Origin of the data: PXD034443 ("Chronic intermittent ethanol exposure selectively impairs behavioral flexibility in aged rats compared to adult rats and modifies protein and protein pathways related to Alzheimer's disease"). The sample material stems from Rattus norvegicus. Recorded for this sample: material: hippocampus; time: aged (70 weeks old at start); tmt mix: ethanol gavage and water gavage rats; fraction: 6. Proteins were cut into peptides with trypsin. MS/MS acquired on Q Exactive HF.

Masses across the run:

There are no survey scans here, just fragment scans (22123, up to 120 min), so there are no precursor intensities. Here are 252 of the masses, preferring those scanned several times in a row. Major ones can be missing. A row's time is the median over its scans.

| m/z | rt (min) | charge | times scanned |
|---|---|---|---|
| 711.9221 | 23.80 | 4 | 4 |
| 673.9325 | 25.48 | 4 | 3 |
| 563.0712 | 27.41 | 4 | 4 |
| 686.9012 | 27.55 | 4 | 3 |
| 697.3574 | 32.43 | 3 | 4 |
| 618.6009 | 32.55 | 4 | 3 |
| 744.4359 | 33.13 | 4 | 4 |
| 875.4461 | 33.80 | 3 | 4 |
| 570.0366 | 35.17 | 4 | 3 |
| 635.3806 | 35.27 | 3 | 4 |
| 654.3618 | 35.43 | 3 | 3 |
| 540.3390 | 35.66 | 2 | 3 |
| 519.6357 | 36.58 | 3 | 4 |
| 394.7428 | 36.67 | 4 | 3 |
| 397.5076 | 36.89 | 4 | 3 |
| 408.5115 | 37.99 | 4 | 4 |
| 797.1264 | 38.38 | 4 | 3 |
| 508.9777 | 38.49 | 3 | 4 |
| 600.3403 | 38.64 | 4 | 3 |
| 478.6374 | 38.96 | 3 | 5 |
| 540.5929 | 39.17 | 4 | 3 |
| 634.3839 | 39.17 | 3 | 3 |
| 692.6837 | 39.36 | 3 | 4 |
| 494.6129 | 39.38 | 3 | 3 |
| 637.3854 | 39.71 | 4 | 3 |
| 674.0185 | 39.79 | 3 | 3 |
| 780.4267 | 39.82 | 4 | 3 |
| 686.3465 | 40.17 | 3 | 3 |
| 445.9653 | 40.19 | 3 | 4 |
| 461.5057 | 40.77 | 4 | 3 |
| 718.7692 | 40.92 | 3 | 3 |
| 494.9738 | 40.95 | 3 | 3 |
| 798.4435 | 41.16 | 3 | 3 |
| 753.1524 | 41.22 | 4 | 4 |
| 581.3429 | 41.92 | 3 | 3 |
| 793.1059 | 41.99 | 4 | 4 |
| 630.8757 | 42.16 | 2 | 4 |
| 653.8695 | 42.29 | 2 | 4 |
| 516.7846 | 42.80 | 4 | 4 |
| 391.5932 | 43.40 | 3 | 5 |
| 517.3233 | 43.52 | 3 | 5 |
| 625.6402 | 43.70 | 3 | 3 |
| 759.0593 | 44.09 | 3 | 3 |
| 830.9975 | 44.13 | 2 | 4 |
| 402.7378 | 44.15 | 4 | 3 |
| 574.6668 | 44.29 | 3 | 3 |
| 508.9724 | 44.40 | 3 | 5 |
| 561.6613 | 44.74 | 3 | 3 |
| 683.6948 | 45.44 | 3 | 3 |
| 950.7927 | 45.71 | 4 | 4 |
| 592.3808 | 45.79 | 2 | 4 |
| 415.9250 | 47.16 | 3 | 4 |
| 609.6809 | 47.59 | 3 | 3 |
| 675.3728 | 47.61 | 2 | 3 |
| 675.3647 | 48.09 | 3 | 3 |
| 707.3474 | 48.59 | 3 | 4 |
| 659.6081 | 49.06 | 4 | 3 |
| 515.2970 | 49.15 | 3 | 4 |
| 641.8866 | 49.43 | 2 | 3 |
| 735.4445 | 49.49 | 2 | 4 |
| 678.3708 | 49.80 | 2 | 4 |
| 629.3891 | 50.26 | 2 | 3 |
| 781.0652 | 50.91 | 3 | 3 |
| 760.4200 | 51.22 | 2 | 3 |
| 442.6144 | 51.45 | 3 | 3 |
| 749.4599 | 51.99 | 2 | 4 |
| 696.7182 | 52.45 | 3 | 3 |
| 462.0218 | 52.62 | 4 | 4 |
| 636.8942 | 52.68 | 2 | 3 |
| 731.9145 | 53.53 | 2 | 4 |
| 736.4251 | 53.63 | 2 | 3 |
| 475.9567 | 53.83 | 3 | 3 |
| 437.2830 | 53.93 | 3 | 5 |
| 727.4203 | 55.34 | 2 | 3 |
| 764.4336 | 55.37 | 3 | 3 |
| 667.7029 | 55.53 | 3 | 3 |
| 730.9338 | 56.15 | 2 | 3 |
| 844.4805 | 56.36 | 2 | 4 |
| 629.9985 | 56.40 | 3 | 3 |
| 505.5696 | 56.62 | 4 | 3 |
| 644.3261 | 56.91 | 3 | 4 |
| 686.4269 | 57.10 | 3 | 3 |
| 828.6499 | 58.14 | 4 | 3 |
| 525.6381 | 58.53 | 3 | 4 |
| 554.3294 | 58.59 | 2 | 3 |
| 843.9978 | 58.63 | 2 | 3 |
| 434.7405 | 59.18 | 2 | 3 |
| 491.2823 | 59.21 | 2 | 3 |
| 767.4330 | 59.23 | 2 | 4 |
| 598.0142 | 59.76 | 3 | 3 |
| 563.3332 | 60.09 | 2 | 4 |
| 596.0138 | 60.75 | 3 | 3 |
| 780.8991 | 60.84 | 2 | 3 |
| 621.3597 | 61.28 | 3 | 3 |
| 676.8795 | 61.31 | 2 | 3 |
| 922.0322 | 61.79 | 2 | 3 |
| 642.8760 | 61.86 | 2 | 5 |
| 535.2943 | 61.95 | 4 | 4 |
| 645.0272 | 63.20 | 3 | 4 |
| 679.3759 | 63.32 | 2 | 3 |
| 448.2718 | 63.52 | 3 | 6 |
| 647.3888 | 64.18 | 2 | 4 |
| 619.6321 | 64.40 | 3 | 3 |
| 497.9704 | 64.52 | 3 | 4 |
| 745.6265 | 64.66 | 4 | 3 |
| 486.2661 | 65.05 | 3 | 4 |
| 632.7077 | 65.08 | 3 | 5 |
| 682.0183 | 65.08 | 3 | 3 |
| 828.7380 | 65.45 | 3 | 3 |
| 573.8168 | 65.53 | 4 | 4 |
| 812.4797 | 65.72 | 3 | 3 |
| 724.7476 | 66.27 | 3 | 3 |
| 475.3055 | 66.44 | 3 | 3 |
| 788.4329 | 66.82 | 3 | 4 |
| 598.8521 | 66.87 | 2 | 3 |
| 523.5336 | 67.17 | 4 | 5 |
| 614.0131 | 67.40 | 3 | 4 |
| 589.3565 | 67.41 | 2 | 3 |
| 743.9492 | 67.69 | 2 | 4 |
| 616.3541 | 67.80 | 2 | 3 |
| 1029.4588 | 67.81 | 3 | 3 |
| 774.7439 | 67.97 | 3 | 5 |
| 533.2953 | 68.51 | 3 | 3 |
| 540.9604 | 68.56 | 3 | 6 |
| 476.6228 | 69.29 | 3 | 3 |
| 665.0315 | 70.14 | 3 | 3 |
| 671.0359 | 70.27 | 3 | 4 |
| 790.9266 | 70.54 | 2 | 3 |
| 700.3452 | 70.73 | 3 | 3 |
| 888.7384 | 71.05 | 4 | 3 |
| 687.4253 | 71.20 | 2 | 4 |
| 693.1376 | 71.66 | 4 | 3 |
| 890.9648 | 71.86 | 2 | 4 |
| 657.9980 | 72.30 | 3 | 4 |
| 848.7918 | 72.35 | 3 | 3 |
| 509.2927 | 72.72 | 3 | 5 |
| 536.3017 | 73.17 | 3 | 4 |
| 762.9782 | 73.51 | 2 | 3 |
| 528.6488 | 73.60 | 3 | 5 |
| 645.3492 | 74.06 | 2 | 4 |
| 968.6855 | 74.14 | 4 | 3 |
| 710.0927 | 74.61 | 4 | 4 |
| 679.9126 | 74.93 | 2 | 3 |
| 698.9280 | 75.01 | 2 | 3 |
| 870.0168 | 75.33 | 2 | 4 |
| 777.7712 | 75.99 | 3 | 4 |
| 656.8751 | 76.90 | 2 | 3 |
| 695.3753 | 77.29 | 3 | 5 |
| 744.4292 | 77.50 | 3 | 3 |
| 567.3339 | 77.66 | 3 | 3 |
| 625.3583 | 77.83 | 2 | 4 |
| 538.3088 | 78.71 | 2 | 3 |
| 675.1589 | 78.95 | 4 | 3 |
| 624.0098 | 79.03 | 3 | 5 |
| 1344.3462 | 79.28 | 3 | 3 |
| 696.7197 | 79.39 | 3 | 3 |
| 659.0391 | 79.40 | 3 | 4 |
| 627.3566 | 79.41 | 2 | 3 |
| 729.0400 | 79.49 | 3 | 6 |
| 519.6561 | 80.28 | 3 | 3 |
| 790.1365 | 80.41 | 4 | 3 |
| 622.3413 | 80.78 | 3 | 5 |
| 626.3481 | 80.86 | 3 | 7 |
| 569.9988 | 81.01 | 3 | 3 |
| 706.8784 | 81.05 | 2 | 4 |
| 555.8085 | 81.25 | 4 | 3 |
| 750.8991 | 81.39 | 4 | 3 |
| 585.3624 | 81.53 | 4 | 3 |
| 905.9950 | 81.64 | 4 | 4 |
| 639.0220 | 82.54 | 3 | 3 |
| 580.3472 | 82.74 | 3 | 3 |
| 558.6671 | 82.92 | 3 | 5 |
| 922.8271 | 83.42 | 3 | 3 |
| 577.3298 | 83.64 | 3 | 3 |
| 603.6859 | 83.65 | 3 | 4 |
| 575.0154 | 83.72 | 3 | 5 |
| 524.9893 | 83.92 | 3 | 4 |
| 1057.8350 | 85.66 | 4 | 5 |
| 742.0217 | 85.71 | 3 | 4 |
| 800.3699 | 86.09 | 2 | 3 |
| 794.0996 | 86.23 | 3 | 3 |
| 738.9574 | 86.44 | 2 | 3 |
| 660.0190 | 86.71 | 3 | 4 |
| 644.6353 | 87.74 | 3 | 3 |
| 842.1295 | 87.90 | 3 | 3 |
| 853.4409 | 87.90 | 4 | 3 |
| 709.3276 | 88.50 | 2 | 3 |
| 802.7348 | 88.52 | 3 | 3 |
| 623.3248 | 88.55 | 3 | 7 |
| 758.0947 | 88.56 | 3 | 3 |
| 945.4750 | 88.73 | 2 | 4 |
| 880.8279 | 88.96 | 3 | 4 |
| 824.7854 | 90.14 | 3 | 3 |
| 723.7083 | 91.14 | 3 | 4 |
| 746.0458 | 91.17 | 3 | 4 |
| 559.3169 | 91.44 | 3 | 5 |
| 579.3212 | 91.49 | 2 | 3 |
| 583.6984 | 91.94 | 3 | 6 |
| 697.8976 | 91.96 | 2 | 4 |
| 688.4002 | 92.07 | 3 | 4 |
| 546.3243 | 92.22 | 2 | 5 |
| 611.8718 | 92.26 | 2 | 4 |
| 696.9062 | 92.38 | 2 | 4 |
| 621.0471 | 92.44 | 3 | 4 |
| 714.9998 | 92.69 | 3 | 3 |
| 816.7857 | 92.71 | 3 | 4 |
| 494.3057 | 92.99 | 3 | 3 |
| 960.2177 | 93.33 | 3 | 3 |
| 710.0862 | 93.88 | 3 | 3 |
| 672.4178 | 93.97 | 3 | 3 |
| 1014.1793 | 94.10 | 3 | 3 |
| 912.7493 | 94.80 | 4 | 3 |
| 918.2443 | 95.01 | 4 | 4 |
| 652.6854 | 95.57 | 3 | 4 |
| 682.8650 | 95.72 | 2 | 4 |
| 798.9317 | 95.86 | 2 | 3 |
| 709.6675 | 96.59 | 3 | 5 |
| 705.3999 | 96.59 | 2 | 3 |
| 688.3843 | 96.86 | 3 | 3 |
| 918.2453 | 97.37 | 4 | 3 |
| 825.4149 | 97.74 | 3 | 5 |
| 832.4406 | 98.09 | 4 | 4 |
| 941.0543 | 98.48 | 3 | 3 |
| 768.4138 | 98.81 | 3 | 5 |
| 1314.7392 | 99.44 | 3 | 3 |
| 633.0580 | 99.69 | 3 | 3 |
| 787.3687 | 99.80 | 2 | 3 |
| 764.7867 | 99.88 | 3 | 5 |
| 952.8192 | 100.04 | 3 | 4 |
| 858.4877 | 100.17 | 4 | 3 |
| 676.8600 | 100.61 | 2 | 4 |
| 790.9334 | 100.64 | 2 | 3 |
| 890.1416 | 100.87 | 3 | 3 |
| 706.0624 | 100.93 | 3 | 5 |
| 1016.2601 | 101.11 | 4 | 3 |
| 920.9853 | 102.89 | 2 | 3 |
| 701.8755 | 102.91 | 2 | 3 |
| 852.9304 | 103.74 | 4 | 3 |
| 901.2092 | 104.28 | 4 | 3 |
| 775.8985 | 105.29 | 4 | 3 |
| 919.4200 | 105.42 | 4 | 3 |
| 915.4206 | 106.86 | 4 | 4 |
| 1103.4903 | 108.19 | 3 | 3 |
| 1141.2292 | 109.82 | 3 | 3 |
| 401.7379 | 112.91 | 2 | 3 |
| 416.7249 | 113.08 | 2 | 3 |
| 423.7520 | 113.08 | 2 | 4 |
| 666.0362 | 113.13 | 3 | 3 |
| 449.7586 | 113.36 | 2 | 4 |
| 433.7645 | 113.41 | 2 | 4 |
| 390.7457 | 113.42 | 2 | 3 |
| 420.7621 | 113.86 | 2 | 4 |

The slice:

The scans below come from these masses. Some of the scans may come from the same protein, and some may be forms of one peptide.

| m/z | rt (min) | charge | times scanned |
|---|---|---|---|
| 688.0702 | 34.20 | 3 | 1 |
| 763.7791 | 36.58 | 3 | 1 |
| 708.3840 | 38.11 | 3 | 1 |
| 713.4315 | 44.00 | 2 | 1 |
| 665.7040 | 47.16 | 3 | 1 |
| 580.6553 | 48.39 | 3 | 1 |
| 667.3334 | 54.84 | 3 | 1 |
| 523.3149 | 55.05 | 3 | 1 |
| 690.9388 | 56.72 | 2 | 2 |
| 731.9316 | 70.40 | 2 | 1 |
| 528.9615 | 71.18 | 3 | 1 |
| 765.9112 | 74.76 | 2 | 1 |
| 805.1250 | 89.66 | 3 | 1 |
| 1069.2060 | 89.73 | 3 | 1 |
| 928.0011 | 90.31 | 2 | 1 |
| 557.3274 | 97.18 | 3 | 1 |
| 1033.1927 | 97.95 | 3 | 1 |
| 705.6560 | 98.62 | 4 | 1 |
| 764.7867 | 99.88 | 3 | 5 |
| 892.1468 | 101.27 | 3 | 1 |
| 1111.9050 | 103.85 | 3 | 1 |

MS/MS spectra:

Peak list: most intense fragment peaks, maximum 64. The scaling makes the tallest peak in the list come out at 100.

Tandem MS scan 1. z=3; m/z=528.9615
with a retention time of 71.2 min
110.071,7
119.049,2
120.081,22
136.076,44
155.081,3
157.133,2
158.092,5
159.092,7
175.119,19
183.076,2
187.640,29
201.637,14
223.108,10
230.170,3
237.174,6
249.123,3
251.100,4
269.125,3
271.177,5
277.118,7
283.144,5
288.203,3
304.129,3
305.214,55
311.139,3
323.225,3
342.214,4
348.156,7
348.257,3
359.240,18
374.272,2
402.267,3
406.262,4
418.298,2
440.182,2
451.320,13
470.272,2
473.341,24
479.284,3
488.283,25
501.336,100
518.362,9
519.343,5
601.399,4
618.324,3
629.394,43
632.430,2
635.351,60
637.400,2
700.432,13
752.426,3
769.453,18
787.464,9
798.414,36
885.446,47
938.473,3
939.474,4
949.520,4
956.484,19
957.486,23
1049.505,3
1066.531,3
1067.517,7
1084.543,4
Sequence: [TMTpro]-PVQASYFEALR
Probability: 0.99
Source protein: Diphosphoinositol polyphosphate phosphohydrolase 1 (Nudt3, Q566C7)
Assignments:
b2: 501.34
y5: 635.35
intact tag: 305.21
y7: 885.45
immonium Y: 136.08
b3: 629.39
y6: 798.41
y4: 488.28
a2: 473.34
y8 isotope: 957.49
immonium F: 120.08
y8: 956.48
y1: 175.12
y3: 359.24
b5-18: 769.45
b4: 700.43
b5: 787.46
int(FE): 277.12
int(FEA): 348.16
y9-17: 1067.52
int(YF-28): 283.14
y2-17: 271.18
y1-17: 158.09
y9: 1084.54
a3: 601.40
y3-17: 342.21
y2: 288.20
y9-18: 1066.53
y8-18: 938.47
int(YF): 311.14
b1: 402.27
int(FE-28): 249.12
y5-17: 618.32
y4-18: 470.27
a1: 374.27
int(YFE): 440.18

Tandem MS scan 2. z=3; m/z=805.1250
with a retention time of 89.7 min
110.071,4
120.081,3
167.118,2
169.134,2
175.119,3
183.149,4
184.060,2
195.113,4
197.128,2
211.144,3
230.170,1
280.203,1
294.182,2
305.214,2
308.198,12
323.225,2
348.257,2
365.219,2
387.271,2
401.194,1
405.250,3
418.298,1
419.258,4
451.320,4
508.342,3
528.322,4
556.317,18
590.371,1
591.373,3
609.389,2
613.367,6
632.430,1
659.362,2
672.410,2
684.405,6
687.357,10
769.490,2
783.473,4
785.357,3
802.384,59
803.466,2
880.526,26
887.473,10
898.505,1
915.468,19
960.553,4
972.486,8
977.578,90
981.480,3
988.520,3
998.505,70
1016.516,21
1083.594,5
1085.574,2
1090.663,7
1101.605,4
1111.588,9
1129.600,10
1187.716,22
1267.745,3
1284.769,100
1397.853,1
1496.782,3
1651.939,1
Sequence: [TMTpro]-NHMDITIPPLPPVAPEVLR
Probability: 0.99
Source protein: Family with sequence similarity 120 member C (Fam120c, A0A8I6A052)
Assignments:
y12: 1284.77
y9: 977.58
b6-18: 998.51
b4: 802.38
y8: 880.53
y11: 1187.72
b6: 1016.52
b5: 915.47
b2: 556.32
int(IPP): 308.20
b7: 1129.60
a5: 887.47
b3: 687.36
b7-18: 1111.59
y10: 1090.66
y5: 613.37
y6: 684.41
b1: 419.26
int(PP): 195.11
immonium H: 110.07
a7: 1101.61
y9-17: 960.55
y7: 783.47
a2: 528.32
int(IP-28): 183.15
y12-17: 1267.75
y1: 175.12
b4-17: 785.36
int(IP): 211.14
a6: 988.52
int(PPLP): 405.25
int(PPVA): 365.22
int(PP-28): 167.12
int(PV-28): 169.13
a3: 659.36
y3: 387.27
intact tag: 305.21
int(PV): 197.13
int(PPV): 294.18
y13: 1397.85

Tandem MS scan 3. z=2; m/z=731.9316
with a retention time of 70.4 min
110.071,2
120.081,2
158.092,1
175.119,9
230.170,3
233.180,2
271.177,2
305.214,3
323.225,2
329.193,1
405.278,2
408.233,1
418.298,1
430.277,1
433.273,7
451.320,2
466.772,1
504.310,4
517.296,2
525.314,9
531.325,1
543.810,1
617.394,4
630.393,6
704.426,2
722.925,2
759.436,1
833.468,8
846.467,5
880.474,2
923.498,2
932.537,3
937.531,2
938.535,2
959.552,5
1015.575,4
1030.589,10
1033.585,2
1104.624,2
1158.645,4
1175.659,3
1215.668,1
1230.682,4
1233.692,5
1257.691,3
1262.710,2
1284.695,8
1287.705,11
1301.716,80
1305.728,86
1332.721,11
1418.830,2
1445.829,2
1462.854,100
Sequence: [TMTpro]-QALSEVTAALR
Probability: 0.99
Source protein: Stromal interaction molecule 1 (Stim1, P84903)
Assignments:
prec: 1462.85
y10: 1030.59
y1: 175.12
b5: 833.47
b1: 433.27
y6: 630.39
y8: 846.47
y9: 959.55
b3: 617.39
b7-18: 1015.58
b2: 504.31
b6: 932.54
intact tag: 305.21
b9: 1175.66
prec-18(2+): 722.93
b4: 704.43
b7: 1033.59
a1: 405.28
y2-17: 271.18
b8: 1104.62
y7: 759.44
y4: 430.28
y1-17: 158.09
y5: 531.33

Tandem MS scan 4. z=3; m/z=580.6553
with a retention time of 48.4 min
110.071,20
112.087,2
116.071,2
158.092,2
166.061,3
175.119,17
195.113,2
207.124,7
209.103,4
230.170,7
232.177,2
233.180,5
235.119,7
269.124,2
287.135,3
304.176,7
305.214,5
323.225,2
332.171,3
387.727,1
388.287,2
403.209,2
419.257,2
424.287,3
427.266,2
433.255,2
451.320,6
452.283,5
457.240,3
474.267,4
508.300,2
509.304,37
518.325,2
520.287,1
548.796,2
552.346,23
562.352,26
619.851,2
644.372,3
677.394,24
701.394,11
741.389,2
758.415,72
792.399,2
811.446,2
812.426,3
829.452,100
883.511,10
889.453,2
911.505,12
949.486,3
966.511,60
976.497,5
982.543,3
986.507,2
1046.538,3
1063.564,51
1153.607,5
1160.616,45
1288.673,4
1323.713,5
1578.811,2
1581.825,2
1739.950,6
Sequence: [TMTpro]-FGAPPHAGGGIGLER
Probability: 0.99
Source protein: Aspartate--tRNA ligase, cytoplasmic (Dars1, P15178)
Assignments:
y9: 829.45
y8: 758.42
y10: 966.51
y11: 1063.56
y12: 1160.62
b2: 509.30
b4: 677.39
a3: 552.35
immonium H: 110.07
y1: 175.12
b6: 911.51
y7: 701.39
a6: 883.51
int(PH-28): 207.12
int(PH): 235.12
prec: 1739.95
b1: 452.28
b12: 1323.71
intact tag: 305.21
b10: 1153.61
y14: 1288.67
y4: 474.27
int(HA): 209.10
y4-17: 457.24
b7: 982.54
y6: 644.37
y10-17: 949.49
y2-17: 287.14
y9-17: 812.43
a1: 424.29
y11-17: 1046.54
int(PPH): 332.17
int(APPH): 403.21
y1-17: 158.09
y8-17: 741.39
b9(2+): 548.80
int(PP): 195.11
y9-18: 811.45
immonium R-17: 112.09
b8(2+): 520.29

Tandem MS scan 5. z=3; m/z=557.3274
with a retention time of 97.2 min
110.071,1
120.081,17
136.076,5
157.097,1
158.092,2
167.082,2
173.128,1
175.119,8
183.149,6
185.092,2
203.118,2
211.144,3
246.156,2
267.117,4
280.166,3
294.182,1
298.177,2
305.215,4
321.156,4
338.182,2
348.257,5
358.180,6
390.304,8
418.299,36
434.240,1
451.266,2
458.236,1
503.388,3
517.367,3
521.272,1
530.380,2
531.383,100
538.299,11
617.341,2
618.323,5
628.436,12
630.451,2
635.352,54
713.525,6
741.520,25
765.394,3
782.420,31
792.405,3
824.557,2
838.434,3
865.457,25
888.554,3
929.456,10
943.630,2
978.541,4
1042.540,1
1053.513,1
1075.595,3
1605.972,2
Sequence: [TMTpro]-ILPIM[Oxidation]FPSLYR
Probability: 0.99
Source protein: Serine/threonine-protein phosphatase 2A 56 kDa regulatory subunit (Ppp2r5c, A0A8I6A0C3)
Assignments:
b2: 531.38
y5: 635.35
b1: 418.30
y6: 782.42
y7-64: 865.46
b4: 741.52
immonium F: 120.08
b3: 628.44
y4: 538.30
y7: 929.46
y1: 175.12
a1: 390.30
int(PIM[Oxidation]): 358.18
a4: 713.53
int(LP-28): 183.15
immonium Y: 136.08
y5-17: 618.32
y8-64: 978.54
intact tag: 305.22
y2-17: 321.16
int(LP): 211.14
b5: 888.55
y9-64: 1075.60
y6-17: 765.39
int(PSL-18): 280.17
a2: 503.39
int(PSL): 298.18
int(PS): 185.09
y3: 451.27
b5-64: 824.56
y2: 338.18
y5-18: 617.34
int(PS-18): 167.08
y1-17: 158.09
y8: 1042.54
y3-17: 434.24
int(PS-28): 157.10
y4-17: 521.27

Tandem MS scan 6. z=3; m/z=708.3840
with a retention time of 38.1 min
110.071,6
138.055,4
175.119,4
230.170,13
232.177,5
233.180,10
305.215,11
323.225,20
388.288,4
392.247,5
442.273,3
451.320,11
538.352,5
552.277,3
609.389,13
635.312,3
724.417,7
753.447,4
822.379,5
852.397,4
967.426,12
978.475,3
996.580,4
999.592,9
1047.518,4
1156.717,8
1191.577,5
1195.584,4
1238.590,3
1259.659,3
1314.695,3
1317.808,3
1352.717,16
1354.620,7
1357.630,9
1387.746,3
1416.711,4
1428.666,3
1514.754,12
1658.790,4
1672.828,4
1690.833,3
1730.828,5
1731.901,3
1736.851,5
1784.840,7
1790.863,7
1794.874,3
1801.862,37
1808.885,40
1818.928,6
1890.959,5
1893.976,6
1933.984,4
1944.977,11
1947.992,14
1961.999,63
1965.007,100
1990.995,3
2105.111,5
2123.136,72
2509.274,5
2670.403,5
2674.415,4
Sequence: [TMTpro]-SC[Carbamidomethyl]WNDK[TMTpro]DASK[TMTpro]
Probability: 0.90
Source protein: Peroxisomal biogenesis factor 3 (Pex3, Q9JJK4)
Assignments:
prec: 2123.14
y3: 609.39
b7: 1514.75
b5: 967.43
intact tag: 305.22
y1: 451.32
y5: 1156.72
y4: 724.42
b1: 392.25
y2: 538.35
b4: 852.40
b9: 1672.83
b2: 552.28
y9: 1731.90

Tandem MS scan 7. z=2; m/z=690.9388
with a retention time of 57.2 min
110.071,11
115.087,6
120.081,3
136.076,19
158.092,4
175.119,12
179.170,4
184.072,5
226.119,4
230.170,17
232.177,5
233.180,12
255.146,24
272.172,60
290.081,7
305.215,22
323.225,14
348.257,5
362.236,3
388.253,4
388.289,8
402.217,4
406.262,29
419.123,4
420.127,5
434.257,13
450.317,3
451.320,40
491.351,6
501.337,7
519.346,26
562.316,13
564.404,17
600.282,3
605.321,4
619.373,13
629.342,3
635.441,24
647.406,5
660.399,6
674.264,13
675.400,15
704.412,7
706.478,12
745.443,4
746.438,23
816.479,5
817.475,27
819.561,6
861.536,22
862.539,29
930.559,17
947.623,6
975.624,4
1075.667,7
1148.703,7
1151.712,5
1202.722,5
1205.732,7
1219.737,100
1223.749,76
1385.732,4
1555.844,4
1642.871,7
Sequence: [TMTpro]-EQLAALK[TMTpro]
Probability: 0.99
Source protein: ATPase inhibitor, mitochondrial (Atp5if1, Q03344)
Assignments:
y1: 451.32
a1: 406.26
b5: 817.48
y3: 635.44
b4: 746.44
intact tag: 305.22
y2: 564.40
b6: 930.56
b3: 675.40
b2: 562.32
b1: 434.26
y4: 706.48
y5: 819.56
y6: 947.62
a3: 647.41

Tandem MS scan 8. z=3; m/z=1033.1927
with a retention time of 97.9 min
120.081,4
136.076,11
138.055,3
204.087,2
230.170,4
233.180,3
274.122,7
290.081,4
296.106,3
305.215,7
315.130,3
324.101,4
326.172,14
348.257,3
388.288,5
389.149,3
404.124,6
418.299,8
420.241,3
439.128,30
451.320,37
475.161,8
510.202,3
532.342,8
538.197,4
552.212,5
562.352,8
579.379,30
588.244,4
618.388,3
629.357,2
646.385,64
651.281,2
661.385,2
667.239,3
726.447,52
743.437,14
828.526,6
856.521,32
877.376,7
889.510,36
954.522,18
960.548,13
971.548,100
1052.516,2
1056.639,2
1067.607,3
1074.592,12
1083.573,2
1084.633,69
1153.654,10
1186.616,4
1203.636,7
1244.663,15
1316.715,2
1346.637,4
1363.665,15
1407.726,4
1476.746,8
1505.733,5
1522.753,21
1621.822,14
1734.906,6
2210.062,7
Sequence: [TMTpro]-LNNPLDIC[Carbamidomethyl]YDVLC[Carbamidomethyl]ENAYFQK[TMTpro]
Probability: 0.99
Source protein: WD repeat domain 11 (Wdr11, A0A8I6ACB1)
Assignments:
b6: 971.55
b7: 1084.63
b3: 646.39
y3: 726.45
y1: 451.32
y4: 889.51
b5: 856.52
y2: 579.38
int(C[Carbamidomethyl]YD): 439.13
b10: 1522.75
b6-17: 954.52
y8: 1363.67
b8: 1244.66
b11: 1621.82
int(PLD): 326.17
b4: 743.44
y5: 960.55
y6: 1074.59
immonium Y: 136.08
b2: 532.34
int(C[Carbamidomethyl]ENA): 475.16
b1: 418.30
y2-17: 562.35
y9: 1476.75
int(IC[Carbamidomethyl]): 274.12
intact tag: 305.22
y7: 1203.64
a5: 828.53
b12: 1734.91
int(C[Carbamidomethyl]EN): 404.12
b10-17: 1505.73
int(DIC[Carbamidomethyl]Y): 552.21
y8-17: 1346.64
int(C[Carbamidomethyl]E): 290.08
y7-17: 1186.62
b9: 1407.73
int(C[Carbamidomethyl]Y): 324.10
immonium F: 120.08
int(C[Carbamidomethyl]YDV): 538.20
a3: 618.39
int(C[Carbamidomethyl]Y-28): 296.11
int(ENA): 315.13
int(DIC[Carbamidomethyl]): 389.15
b7-17: 1067.61
b3-17: 629.36
a7: 1056.64

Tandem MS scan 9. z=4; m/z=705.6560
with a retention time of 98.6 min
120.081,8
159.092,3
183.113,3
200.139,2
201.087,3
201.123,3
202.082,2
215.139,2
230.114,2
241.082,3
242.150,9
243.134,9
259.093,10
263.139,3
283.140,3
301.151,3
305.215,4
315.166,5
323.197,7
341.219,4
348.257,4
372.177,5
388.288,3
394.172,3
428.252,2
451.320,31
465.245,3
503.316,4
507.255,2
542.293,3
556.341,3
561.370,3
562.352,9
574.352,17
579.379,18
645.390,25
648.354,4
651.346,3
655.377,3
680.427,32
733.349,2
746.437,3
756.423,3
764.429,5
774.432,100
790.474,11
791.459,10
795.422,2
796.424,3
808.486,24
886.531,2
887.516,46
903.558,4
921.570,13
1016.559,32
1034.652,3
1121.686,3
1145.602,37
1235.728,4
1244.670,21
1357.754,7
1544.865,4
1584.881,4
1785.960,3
Sequence: [TMTpro]-PTAAELEEVLQVNSLIQTQK[TMTpro]
Probability: 0.99
Source protein: Extended synaptotagmin-1 (Esyt1, Q9Z1X1)
Assignments:
b5: 774.43
b6: 887.52
b8: 1145.60
b7: 1016.56
y3: 680.43
y1: 451.32
b4: 645.39
y4: 808.49
b9: 1244.67
y2: 579.38
b3: 574.35
y5: 921.57
y4-18: 790.47
int(EE): 259.09
y4-17: 791.46
int(LQ): 242.15
y2-17: 562.35
int(EL): 243.13
b10: 1357.75
int(ELE): 372.18
int(NSL): 315.17
y8: 1235.73
b2: 503.32
int(VLQ): 341.22
intact tag: 305.22
y5-18: 903.56
b12: 1584.88
int(AE): 201.09
b3-18: 556.34
y2-18: 561.37
b14: 1785.96
a5: 746.44
int(VNS): 301.15
y6: 1034.65
int(EE-18): 241.08
b5-18: 756.42
int(VNS-18): 283.14
y7: 1121.69
int(SL-18): 183.11
int(SL): 201.12
int(NS): 202.08
int(NSLI): 428.25
int(EL-28): 215.14
int(QT): 230.11

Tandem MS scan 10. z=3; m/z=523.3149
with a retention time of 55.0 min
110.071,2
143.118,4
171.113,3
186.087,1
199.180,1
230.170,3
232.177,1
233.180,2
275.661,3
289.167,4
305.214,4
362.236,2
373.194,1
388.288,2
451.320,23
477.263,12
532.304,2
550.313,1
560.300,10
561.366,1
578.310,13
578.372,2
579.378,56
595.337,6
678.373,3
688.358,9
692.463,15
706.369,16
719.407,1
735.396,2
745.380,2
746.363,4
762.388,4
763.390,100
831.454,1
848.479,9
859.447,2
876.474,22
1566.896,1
Sequence: [TMTpro]-GDTQGLLGAK[TMTpro]
Probability: 0.99
Source protein: Splicing factor, arginine/serine-rich 14 (Predicted) (Sugp2, A6KA71)
Assignments:
b5: 763.39
y3: 579.38
y1: 451.32
b6: 876.47
b4: 706.37
y4: 692.46
b3: 578.31
b2: 477.26
b3-18: 560.30
a6: 848.48
b4-18: 688.36
y9-17(2+): 595.34
b5-17: 746.36
intact tag: 305.21
int(GL-28): 143.12
int(GL): 171.11
a4: 678.37
a5: 735.40
b1: 362.24
b6-17: 859.45
b5-18: 745.38
y3-18: 561.37
a3: 550.31
int(QG): 186.09

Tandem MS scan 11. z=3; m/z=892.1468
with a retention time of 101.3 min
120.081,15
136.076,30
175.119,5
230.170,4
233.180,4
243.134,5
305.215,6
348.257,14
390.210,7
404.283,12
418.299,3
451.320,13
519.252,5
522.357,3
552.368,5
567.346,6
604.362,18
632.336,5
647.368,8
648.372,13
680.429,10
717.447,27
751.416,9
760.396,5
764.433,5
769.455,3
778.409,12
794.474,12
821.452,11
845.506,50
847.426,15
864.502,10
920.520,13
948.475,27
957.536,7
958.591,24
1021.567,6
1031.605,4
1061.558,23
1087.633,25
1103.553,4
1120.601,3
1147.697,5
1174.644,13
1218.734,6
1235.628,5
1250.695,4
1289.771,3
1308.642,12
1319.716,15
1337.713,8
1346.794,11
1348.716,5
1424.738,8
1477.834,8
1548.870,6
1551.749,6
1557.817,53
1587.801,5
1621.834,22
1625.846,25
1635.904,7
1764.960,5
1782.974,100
Sequence: [TMTpro]-IDALQLEYSYLLTSQLESQR
Probability: 0.99
Source protein: BRCA1-associated protein (Brap, A6J1D1)
Assignments:
b5: 845.51
immonium Y: 136.08
y8: 948.48
b4: 717.45
b7: 1087.63
b6: 958.59
y9: 1061.56
b3: 604.36
b9-18: 1319.72
y7: 847.43
y10: 1174.64
prec(2+): 1337.71
y12: 1424.74
y3: 390.21
intact tag: 305.22
y5: 632.34
y1: 175.12
y4: 519.25
y13: 1587.80
y6: 760.40
b8: 1250.70
b1: 418.30

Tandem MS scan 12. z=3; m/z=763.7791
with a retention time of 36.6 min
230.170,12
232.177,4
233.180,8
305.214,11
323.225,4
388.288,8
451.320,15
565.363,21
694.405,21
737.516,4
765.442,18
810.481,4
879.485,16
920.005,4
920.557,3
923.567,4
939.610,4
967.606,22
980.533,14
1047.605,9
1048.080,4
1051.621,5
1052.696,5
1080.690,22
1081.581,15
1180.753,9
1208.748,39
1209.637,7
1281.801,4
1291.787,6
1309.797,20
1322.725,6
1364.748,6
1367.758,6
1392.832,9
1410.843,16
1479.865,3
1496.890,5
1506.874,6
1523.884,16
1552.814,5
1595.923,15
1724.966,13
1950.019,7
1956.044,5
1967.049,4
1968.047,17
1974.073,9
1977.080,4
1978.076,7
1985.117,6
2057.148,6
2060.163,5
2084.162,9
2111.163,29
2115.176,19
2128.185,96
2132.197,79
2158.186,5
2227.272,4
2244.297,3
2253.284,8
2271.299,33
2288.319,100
Sequence: [TMTpro]-K[TMTpro]TELQTTNAENK[TMTpro]
Probability: 0.99
Source protein: Solute carrier family 4 member 1 adaptor protein (Slc4a1ap, A0A8I6A1K0)
Assignments:
b5: 1208.75
b4: 1080.69
b3: 967.61
y2: 565.36
y3: 694.41
b6: 1309.80
y4: 765.44
y5: 879.49
b7: 1410.84
b9: 1595.92
y7: 1081.58
y1: 451.32
y6: 980.53
b10: 1724.97
intact tag: 305.21
a5: 1180.75
b7-18: 1392.83
y8: 1209.64
b8-18: 1506.87
b6-18: 1291.79
y9: 1322.73
a4: 1052.70
y11: 1552.81
a3: 939.61
a6: 1281.80
b11(2+): 920.01
b1: 737.52

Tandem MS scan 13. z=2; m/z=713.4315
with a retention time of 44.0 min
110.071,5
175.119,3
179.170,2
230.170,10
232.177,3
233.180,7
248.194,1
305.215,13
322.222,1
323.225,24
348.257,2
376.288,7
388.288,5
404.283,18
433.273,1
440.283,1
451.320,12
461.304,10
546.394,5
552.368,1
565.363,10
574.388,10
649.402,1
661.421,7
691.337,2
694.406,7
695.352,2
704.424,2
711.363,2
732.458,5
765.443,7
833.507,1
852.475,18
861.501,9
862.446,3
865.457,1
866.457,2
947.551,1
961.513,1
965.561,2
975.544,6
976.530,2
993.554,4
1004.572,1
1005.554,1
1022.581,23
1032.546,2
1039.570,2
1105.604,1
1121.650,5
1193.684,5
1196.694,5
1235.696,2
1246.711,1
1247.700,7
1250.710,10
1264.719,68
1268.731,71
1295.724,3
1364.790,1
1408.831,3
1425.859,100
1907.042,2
Sequence: [TMTpro]-VGISAENK[TMTpro]
Probability: 0.99
Source protein: NEFA-interacting nuclear protein NIP30 (Psme3ip1, Q6AY90)
Assignments:
prec: 1425.86
y7: 1022.58
b1: 404.28
y5: 852.48
intact tag: 305.22
y1: 451.32
b3: 574.39
b2: 461.30
y2: 565.36
b6: 861.50
y4: 765.44
a1: 376.29
y3: 694.41
b4: 661.42
b7: 975.54
a3: 546.39
b5: 732.46
y6: 965.56
prec-18(2+): 704.42
a6: 833.51
y7-17: 1005.55
y7-18: 1004.57
y6-18: 947.55

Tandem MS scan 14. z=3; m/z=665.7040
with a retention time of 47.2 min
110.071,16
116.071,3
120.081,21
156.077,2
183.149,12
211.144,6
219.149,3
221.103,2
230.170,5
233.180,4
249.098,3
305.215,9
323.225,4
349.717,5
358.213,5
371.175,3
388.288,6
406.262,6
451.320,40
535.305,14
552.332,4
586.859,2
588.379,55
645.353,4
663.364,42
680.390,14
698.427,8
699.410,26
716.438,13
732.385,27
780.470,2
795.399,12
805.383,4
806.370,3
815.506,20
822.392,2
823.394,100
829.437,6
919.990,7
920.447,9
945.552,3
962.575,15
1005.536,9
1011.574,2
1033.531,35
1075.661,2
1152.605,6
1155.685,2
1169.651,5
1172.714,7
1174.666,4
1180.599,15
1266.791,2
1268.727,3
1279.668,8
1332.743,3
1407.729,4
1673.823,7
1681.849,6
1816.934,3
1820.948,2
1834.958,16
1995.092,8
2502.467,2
Sequence: [TMTpro]-TEQC[Carbamidomethyl]PLFVQHK[TMTpro]
Probability: 0.99
Source protein: Unk zinc finger (Unk, D3ZV40)
Assignments:
b4: 823.39
y2: 588.38
b3: 663.36
y1: 451.32
b6: 1033.53
y3-17: 699.41
immonium F: 120.08
y4: 815.51
immonium H: 110.07
b7: 1180.60
y5: 962.58
b2: 535.31
y3: 716.44
a4: 795.40
int(PL-28): 183.15
a6: 1005.54
intact tag: 305.22
b5: 920.45
b8: 1279.67
prec: 1995.09
y3-18: 698.43
y7: 1172.71
b1: 406.26
a7: 1152.61
int(PL): 211.14
int(PLF): 358.21
b9: 1407.73
b3-18: 645.35
b4-18: 805.38
int(C[Carbamidomethyl]PL): 371.18
b4-17: 806.37
y8: 1332.74
y5-17: 945.55
y6: 1075.66
y7(2+): 586.86
y7-17: 1155.69

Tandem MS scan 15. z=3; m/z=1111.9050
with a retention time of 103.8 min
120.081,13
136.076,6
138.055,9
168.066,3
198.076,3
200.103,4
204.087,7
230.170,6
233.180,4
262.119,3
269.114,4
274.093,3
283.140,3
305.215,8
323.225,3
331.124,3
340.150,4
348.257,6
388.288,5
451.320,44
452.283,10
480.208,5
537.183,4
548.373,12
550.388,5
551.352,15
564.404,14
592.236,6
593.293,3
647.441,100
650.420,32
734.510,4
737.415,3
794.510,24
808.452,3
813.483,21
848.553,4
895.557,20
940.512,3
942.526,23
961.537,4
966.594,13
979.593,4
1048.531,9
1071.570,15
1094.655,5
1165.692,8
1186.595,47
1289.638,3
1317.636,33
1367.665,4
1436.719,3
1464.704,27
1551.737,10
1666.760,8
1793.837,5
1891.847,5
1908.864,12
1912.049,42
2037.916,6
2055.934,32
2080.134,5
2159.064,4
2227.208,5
Sequence: [TMTpro]-FVVYEEDMFSDQNFLAQATFPVK[TMTpro]
Probability: 0.99
Source protein: 1-phosphatidylinositol 4,5-bisphosphate phosphodiesterase gamma-1 (Plcg1, P10686)
Assignments:
y3: 647.44
b7: 1186.60
y1: 451.32
b8: 1317.64
b3: 650.42
b14: 2055.93
b9: 1464.70
y4: 794.51
b5: 942.53
b4: 813.48
y5: 895.56
b6: 1071.57
b2: 551.35
immonium F: 120.08
y6: 966.59
b13: 1908.86
b10: 1551.74
b1: 452.28
intact tag: 305.22
y8: 1165.69
b11: 1666.76
immonium Y: 136.08
b14-18: 2037.92
y2: 550.39
y7: 1094.66
b13-17: 1891.85
int(YEED): 537.18
int(AQ): 200.10
int(SDQ): 331.12
int(NF): 262.12
a8: 1289.64
a9: 1436.72

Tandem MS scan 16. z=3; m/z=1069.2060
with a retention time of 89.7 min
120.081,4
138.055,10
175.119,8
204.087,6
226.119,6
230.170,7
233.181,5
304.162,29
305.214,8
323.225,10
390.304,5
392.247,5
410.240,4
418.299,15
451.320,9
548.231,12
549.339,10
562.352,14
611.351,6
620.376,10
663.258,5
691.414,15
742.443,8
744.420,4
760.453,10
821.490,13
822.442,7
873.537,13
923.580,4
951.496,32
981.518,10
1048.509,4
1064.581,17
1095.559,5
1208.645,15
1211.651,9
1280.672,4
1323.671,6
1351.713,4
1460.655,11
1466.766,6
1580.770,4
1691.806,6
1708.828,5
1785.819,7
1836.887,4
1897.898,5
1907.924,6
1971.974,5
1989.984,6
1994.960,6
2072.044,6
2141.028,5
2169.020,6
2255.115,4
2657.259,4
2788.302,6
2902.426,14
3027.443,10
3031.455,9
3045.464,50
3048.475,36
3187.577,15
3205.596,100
Sequence: [TMTpro]-LMAAMEIFSAQQQEDIK[TMTpro]DEDER
Probability: 0.99
Source protein: FAS-associated factor 1 (Faf1, Q924K2)
Assignments:
prec: 3205.60
b6: 951.50
y2: 304.16
b7: 1064.58
b1: 418.30
b4: 691.41
y7: 1208.65
b20: 2902.43
y4: 548.23
b3: 620.38
b2: 549.34
b8: 1211.65
y1: 175.12
intact tag: 305.21
y21: 2788.30
y14: 1994.96
y8: 1323.67
y13: 1907.92
y11-17: 1691.81
y6: 1095.56
y5: 663.26
a1: 390.30
y11: 1708.83
b10-18: 1351.71
immonium F: 120.08
y16: 2255.12
y10: 1580.77
y20: 2657.26
b9-18: 1280.67
y12: 1836.89

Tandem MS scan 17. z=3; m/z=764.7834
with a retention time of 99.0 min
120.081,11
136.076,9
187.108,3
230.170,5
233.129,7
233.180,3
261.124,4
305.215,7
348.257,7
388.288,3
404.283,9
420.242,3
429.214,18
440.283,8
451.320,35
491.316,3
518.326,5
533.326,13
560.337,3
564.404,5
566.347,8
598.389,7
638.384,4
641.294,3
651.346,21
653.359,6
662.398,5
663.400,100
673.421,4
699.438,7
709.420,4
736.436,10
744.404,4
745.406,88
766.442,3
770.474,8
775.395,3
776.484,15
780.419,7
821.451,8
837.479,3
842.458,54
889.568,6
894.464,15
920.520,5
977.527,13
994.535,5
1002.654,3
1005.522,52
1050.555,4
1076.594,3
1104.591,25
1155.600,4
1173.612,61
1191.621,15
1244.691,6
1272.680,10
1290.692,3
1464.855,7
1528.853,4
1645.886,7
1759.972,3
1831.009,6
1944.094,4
Sequence: [TMTpro]-DLPDPYVSVLLLPDK[TMTpro]
Probability: 0.99
Source protein: Extended synaptotagmin-1 (Esyt1, Q9Z1X1)
Assignments:
y3: 663.40
b4: 745.41
b8-18: 1173.61
b5: 842.46
b6: 1005.52
y1: 451.32
b7: 1104.59
y4: 776.48
b8: 1191.62
a6: 977.53
b2: 533.33
b9-18: 1272.68
immonium Y: 136.08
y2: 566.35
int(PY-28): 233.13
intact tag: 305.22
y5: 889.57
int(PY): 261.12
int(VS): 187.11
y6: 1002.65
b1: 420.24
a7: 1076.59
b9: 1290.69

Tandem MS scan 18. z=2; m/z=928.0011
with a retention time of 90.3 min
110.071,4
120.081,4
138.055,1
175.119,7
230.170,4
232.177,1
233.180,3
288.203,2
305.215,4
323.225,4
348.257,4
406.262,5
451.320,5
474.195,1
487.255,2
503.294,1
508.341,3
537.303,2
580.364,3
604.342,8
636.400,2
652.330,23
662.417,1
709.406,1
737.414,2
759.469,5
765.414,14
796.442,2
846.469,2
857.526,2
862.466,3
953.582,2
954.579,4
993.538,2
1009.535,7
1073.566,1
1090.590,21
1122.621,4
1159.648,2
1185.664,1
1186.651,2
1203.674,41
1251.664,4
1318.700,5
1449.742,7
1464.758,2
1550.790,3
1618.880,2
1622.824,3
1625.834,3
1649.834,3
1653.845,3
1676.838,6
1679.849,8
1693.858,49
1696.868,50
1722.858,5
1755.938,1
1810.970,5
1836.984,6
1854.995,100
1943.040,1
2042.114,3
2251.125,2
Sequence: [TMTpro]-TMDLPFLETNTLR
Probability: 0.99
Source protein: 1-phosphatidylinositol 4,5-bisphosphate phosphodiesterase gamma-1 (Plcg1, P10686)
Assignments:
prec: 1855.00
y10: 1203.67
b3: 652.33
y9: 1090.59
b4: 765.41
y5: 604.34
y12: 1449.74
b6: 1009.54
y1: 175.12
b1: 406.26
y11: 1318.70
immonium F: 120.08
intact tag: 305.22
b8: 1251.66
b7: 1122.62
b5: 862.47
y7: 846.47
b2: 537.30
y2: 288.20
y10-17: 1186.65
y8: 993.54
a4: 737.41
int(PFLE): 487.26
y9-17: 1073.57
y10-18: 1185.66
y4: 503.29

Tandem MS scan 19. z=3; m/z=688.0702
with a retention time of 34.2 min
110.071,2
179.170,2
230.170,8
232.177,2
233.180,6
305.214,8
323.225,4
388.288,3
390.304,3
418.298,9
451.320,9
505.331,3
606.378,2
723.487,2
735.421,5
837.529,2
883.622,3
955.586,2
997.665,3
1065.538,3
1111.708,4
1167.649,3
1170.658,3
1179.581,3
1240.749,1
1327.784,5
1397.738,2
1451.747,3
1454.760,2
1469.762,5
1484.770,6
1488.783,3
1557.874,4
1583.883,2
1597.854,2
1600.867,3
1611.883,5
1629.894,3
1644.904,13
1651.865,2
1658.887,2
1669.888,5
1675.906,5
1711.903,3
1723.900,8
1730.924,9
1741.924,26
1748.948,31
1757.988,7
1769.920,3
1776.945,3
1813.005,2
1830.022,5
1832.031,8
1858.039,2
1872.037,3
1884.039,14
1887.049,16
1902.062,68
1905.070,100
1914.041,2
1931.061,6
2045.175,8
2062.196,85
Sequence: [TMTpro]-LSTESENNK[TMTpro]K[TMTpro]
Probability: 0.90
Source protein: NADH:ubiquinone oxidoreductase subunit V3 (Ndufv3, G3V644)
Assignments:
prec: 2062.20
y9: 1644.90
b1: 418.30
y1: 451.32
intact tag: 305.21
b4: 735.42
y6: 1327.78
b9: 1611.88
y4: 1111.71
y8: 1557.87
a1: 390.30
b8: 1179.58
b2: 505.33
b7: 1065.54
y3: 997.67
y2: 883.62
b3: 606.38
a9: 1583.88
y5: 1240.75

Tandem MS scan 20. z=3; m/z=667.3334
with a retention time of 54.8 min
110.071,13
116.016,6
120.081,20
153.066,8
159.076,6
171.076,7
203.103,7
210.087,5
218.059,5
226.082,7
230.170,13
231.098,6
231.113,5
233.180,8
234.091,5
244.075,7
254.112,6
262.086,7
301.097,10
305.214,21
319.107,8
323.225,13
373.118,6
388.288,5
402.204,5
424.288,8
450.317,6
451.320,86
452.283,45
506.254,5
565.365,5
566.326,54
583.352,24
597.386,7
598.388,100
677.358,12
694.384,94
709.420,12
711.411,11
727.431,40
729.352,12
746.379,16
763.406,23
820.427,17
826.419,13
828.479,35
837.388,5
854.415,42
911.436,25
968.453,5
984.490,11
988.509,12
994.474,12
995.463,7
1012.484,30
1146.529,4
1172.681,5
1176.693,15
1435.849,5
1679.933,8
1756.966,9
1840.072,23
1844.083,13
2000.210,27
Sequence: [TMTpro]-FNQC[Carbamidomethyl]GTC[Carbamidomethyl]TEFK[TMTpro]
Probability: 0.99
Source protein: Cathepsin Z (Ctsz, Q9R1T3)
Assignments:
y2: 598.39
b3: 694.38
y1: 451.32
b2: 566.33
b1: 452.28
b4: 854.42
y3: 727.43
y4: 828.48
b6: 1012.48
b5: 911.44
intact tag: 305.21
immonium F: 120.08
a4: 826.42
b3-17: 677.36
y3-18: 709.42
y5: 988.51
b6-18: 994.47
a6: 984.49
int(C[Carbamidomethyl]GT-18): 301.10
a1: 424.29
int(C[Carbamidomethyl]GT): 319.11
b6-17: 995.46
int(TE-28): 203.10
int(TC[Carbamidomethyl]-18): 244.08
int(TC[Carbamidomethyl]): 262.09
int(TE): 231.10
int(GT): 159.08
b4-17: 837.39
int(TC[Carbamidomethyl]-28): 234.09
int(C[Carbamidomethyl]G): 218.06

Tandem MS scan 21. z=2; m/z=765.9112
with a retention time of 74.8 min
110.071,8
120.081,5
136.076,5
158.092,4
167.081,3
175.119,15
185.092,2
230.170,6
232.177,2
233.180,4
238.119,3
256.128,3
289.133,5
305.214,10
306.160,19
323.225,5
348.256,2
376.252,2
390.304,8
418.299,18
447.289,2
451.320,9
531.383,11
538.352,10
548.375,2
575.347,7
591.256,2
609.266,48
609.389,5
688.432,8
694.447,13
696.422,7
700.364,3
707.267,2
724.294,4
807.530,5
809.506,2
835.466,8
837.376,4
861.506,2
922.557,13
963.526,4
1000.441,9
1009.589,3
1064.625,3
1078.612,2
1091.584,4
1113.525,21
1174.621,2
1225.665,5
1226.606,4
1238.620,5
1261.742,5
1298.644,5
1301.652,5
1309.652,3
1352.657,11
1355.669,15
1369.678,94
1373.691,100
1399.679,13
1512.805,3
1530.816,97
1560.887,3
Sequence: [TMTpro]-ILYLDSSEMR
Probability: 0.99
Source protein: Extended synaptotagmin-1 (Esyt1, Q9Z1X1)
Assignments:
prec: 1530.82
y5: 609.27
y9: 1113.53
y2: 306.16
b1: 418.30
y1: 175.12
b3: 694.45
b5: 922.56
b2: 531.38
intact tag: 305.21
y8: 1000.44
a1: 390.30
b4: 807.53
immonium Y: 136.08
b8: 1225.67
y2-17: 289.13
y7: 837.38
y6: 724.29
y1-17: 158.09
b6: 1009.59
y5-18: 591.26
b7-18: 1078.61
y6-17: 707.27

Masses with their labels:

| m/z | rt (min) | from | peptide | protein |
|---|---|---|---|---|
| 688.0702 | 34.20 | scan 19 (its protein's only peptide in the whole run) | [TMTpro]-LSTESENNK[TMTpro]K[TMTpro] | Ndufv3 (rests on one peptide) |
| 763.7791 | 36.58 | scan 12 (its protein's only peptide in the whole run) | [TMTpro]-K[TMTpro]TELQTTNAENK[TMTpro] | Slc4a1ap (rests on one peptide) |
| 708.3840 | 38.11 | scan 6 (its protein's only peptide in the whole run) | [TMTpro]-SC[Carbamidomethyl]WNDK[TMTpro]DASK[TMTpro] | Pex3 (rests on one peptide) |
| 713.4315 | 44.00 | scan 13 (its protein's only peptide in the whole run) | [TMTpro]-VGISAENK[TMTpro] | Psme3ip1 (rests on one peptide) |
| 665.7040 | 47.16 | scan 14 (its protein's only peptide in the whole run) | [TMTpro]-TEQC[Carbamidomethyl]PLFVQHK[TMTpro] | Unk (rests on one peptide) |
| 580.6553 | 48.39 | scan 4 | [TMTpro]-FGAPPHAGGGIGLER | Dars1 |
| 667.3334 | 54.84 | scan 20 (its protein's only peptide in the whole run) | [TMTpro]-FNQC[Carbamidomethyl]GTC[Carbamidomethyl]TEFK[TMTpro] | Ctsz (rests on one peptide) |
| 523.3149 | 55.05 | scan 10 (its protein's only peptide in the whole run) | [TMTpro]-GDTQGLLGAK[TMTpro] | Sugp2 (rests on one peptide) |
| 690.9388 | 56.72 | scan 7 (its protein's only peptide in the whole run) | [TMTpro]-EQLAALK[TMTpro] | Atp5if1 (rests on one peptide) |
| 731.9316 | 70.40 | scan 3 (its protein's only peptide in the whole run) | [TMTpro]-QALSEVTAALR | Stim1 (rests on one peptide) |
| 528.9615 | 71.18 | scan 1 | [TMTpro]-PVQASYFEALR | Nudt3 |
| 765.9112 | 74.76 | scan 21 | [TMTpro]-ILYLDSSEMR | Esyt1 |
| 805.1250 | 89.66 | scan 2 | [TMTpro]-NHMDITIPPLPPVAPEVLR | Fam120c |
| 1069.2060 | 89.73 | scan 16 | [TMTpro]-LMAAMEIFSAQQQEDIK[TMTpro]DEDER | Faf1 |
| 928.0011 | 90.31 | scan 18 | [TMTpro]-TMDLPFLETNTLR | Plcg1 |
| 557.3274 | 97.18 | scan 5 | [TMTpro]-ILPIM[Oxidation]FPSLYR | Ppp2r5c |
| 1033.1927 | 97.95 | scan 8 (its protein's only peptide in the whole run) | [TMTpro]-LNNPLDIC[Carbamidomethyl]YDVLC[Carbamidomethyl]ENAYFQK[TMTpro] | Wdr11 (rests on one peptide) |
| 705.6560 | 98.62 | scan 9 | [TMTpro]-PTAAELEEVLQVNSLIQTQK[TMTpro] | Esyt1 |
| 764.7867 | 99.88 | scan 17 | [TMTpro]-DLPDPYVSVLLLPDK[TMTpro] | Esyt1 |
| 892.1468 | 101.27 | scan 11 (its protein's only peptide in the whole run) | [TMTpro]-IDALQLEYSYLLTSQLESQR | Brap (rests on one peptide) |
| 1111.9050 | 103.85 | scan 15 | [TMTpro]-FVVYEEDMFSDQNFLAQATFPVK[TMTpro] | Plcg1 |

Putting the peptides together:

- Scans 9, 17 and 21: 3 peptides of Extended synaptotagmin-1 (Esyt1, Q9Z1X1). These scans cover residues 587-596, 761-780 and 988-1002 of its 1088 residues.
- Scans 15 and 18: 2 peptides of 1-phosphatidylinositol 4,5-bisphosphate phosphodiesterase gamma-1 (Plcg1, P10686). These scans cover residues 227-239 and 1159-1181 of its 1290 residues.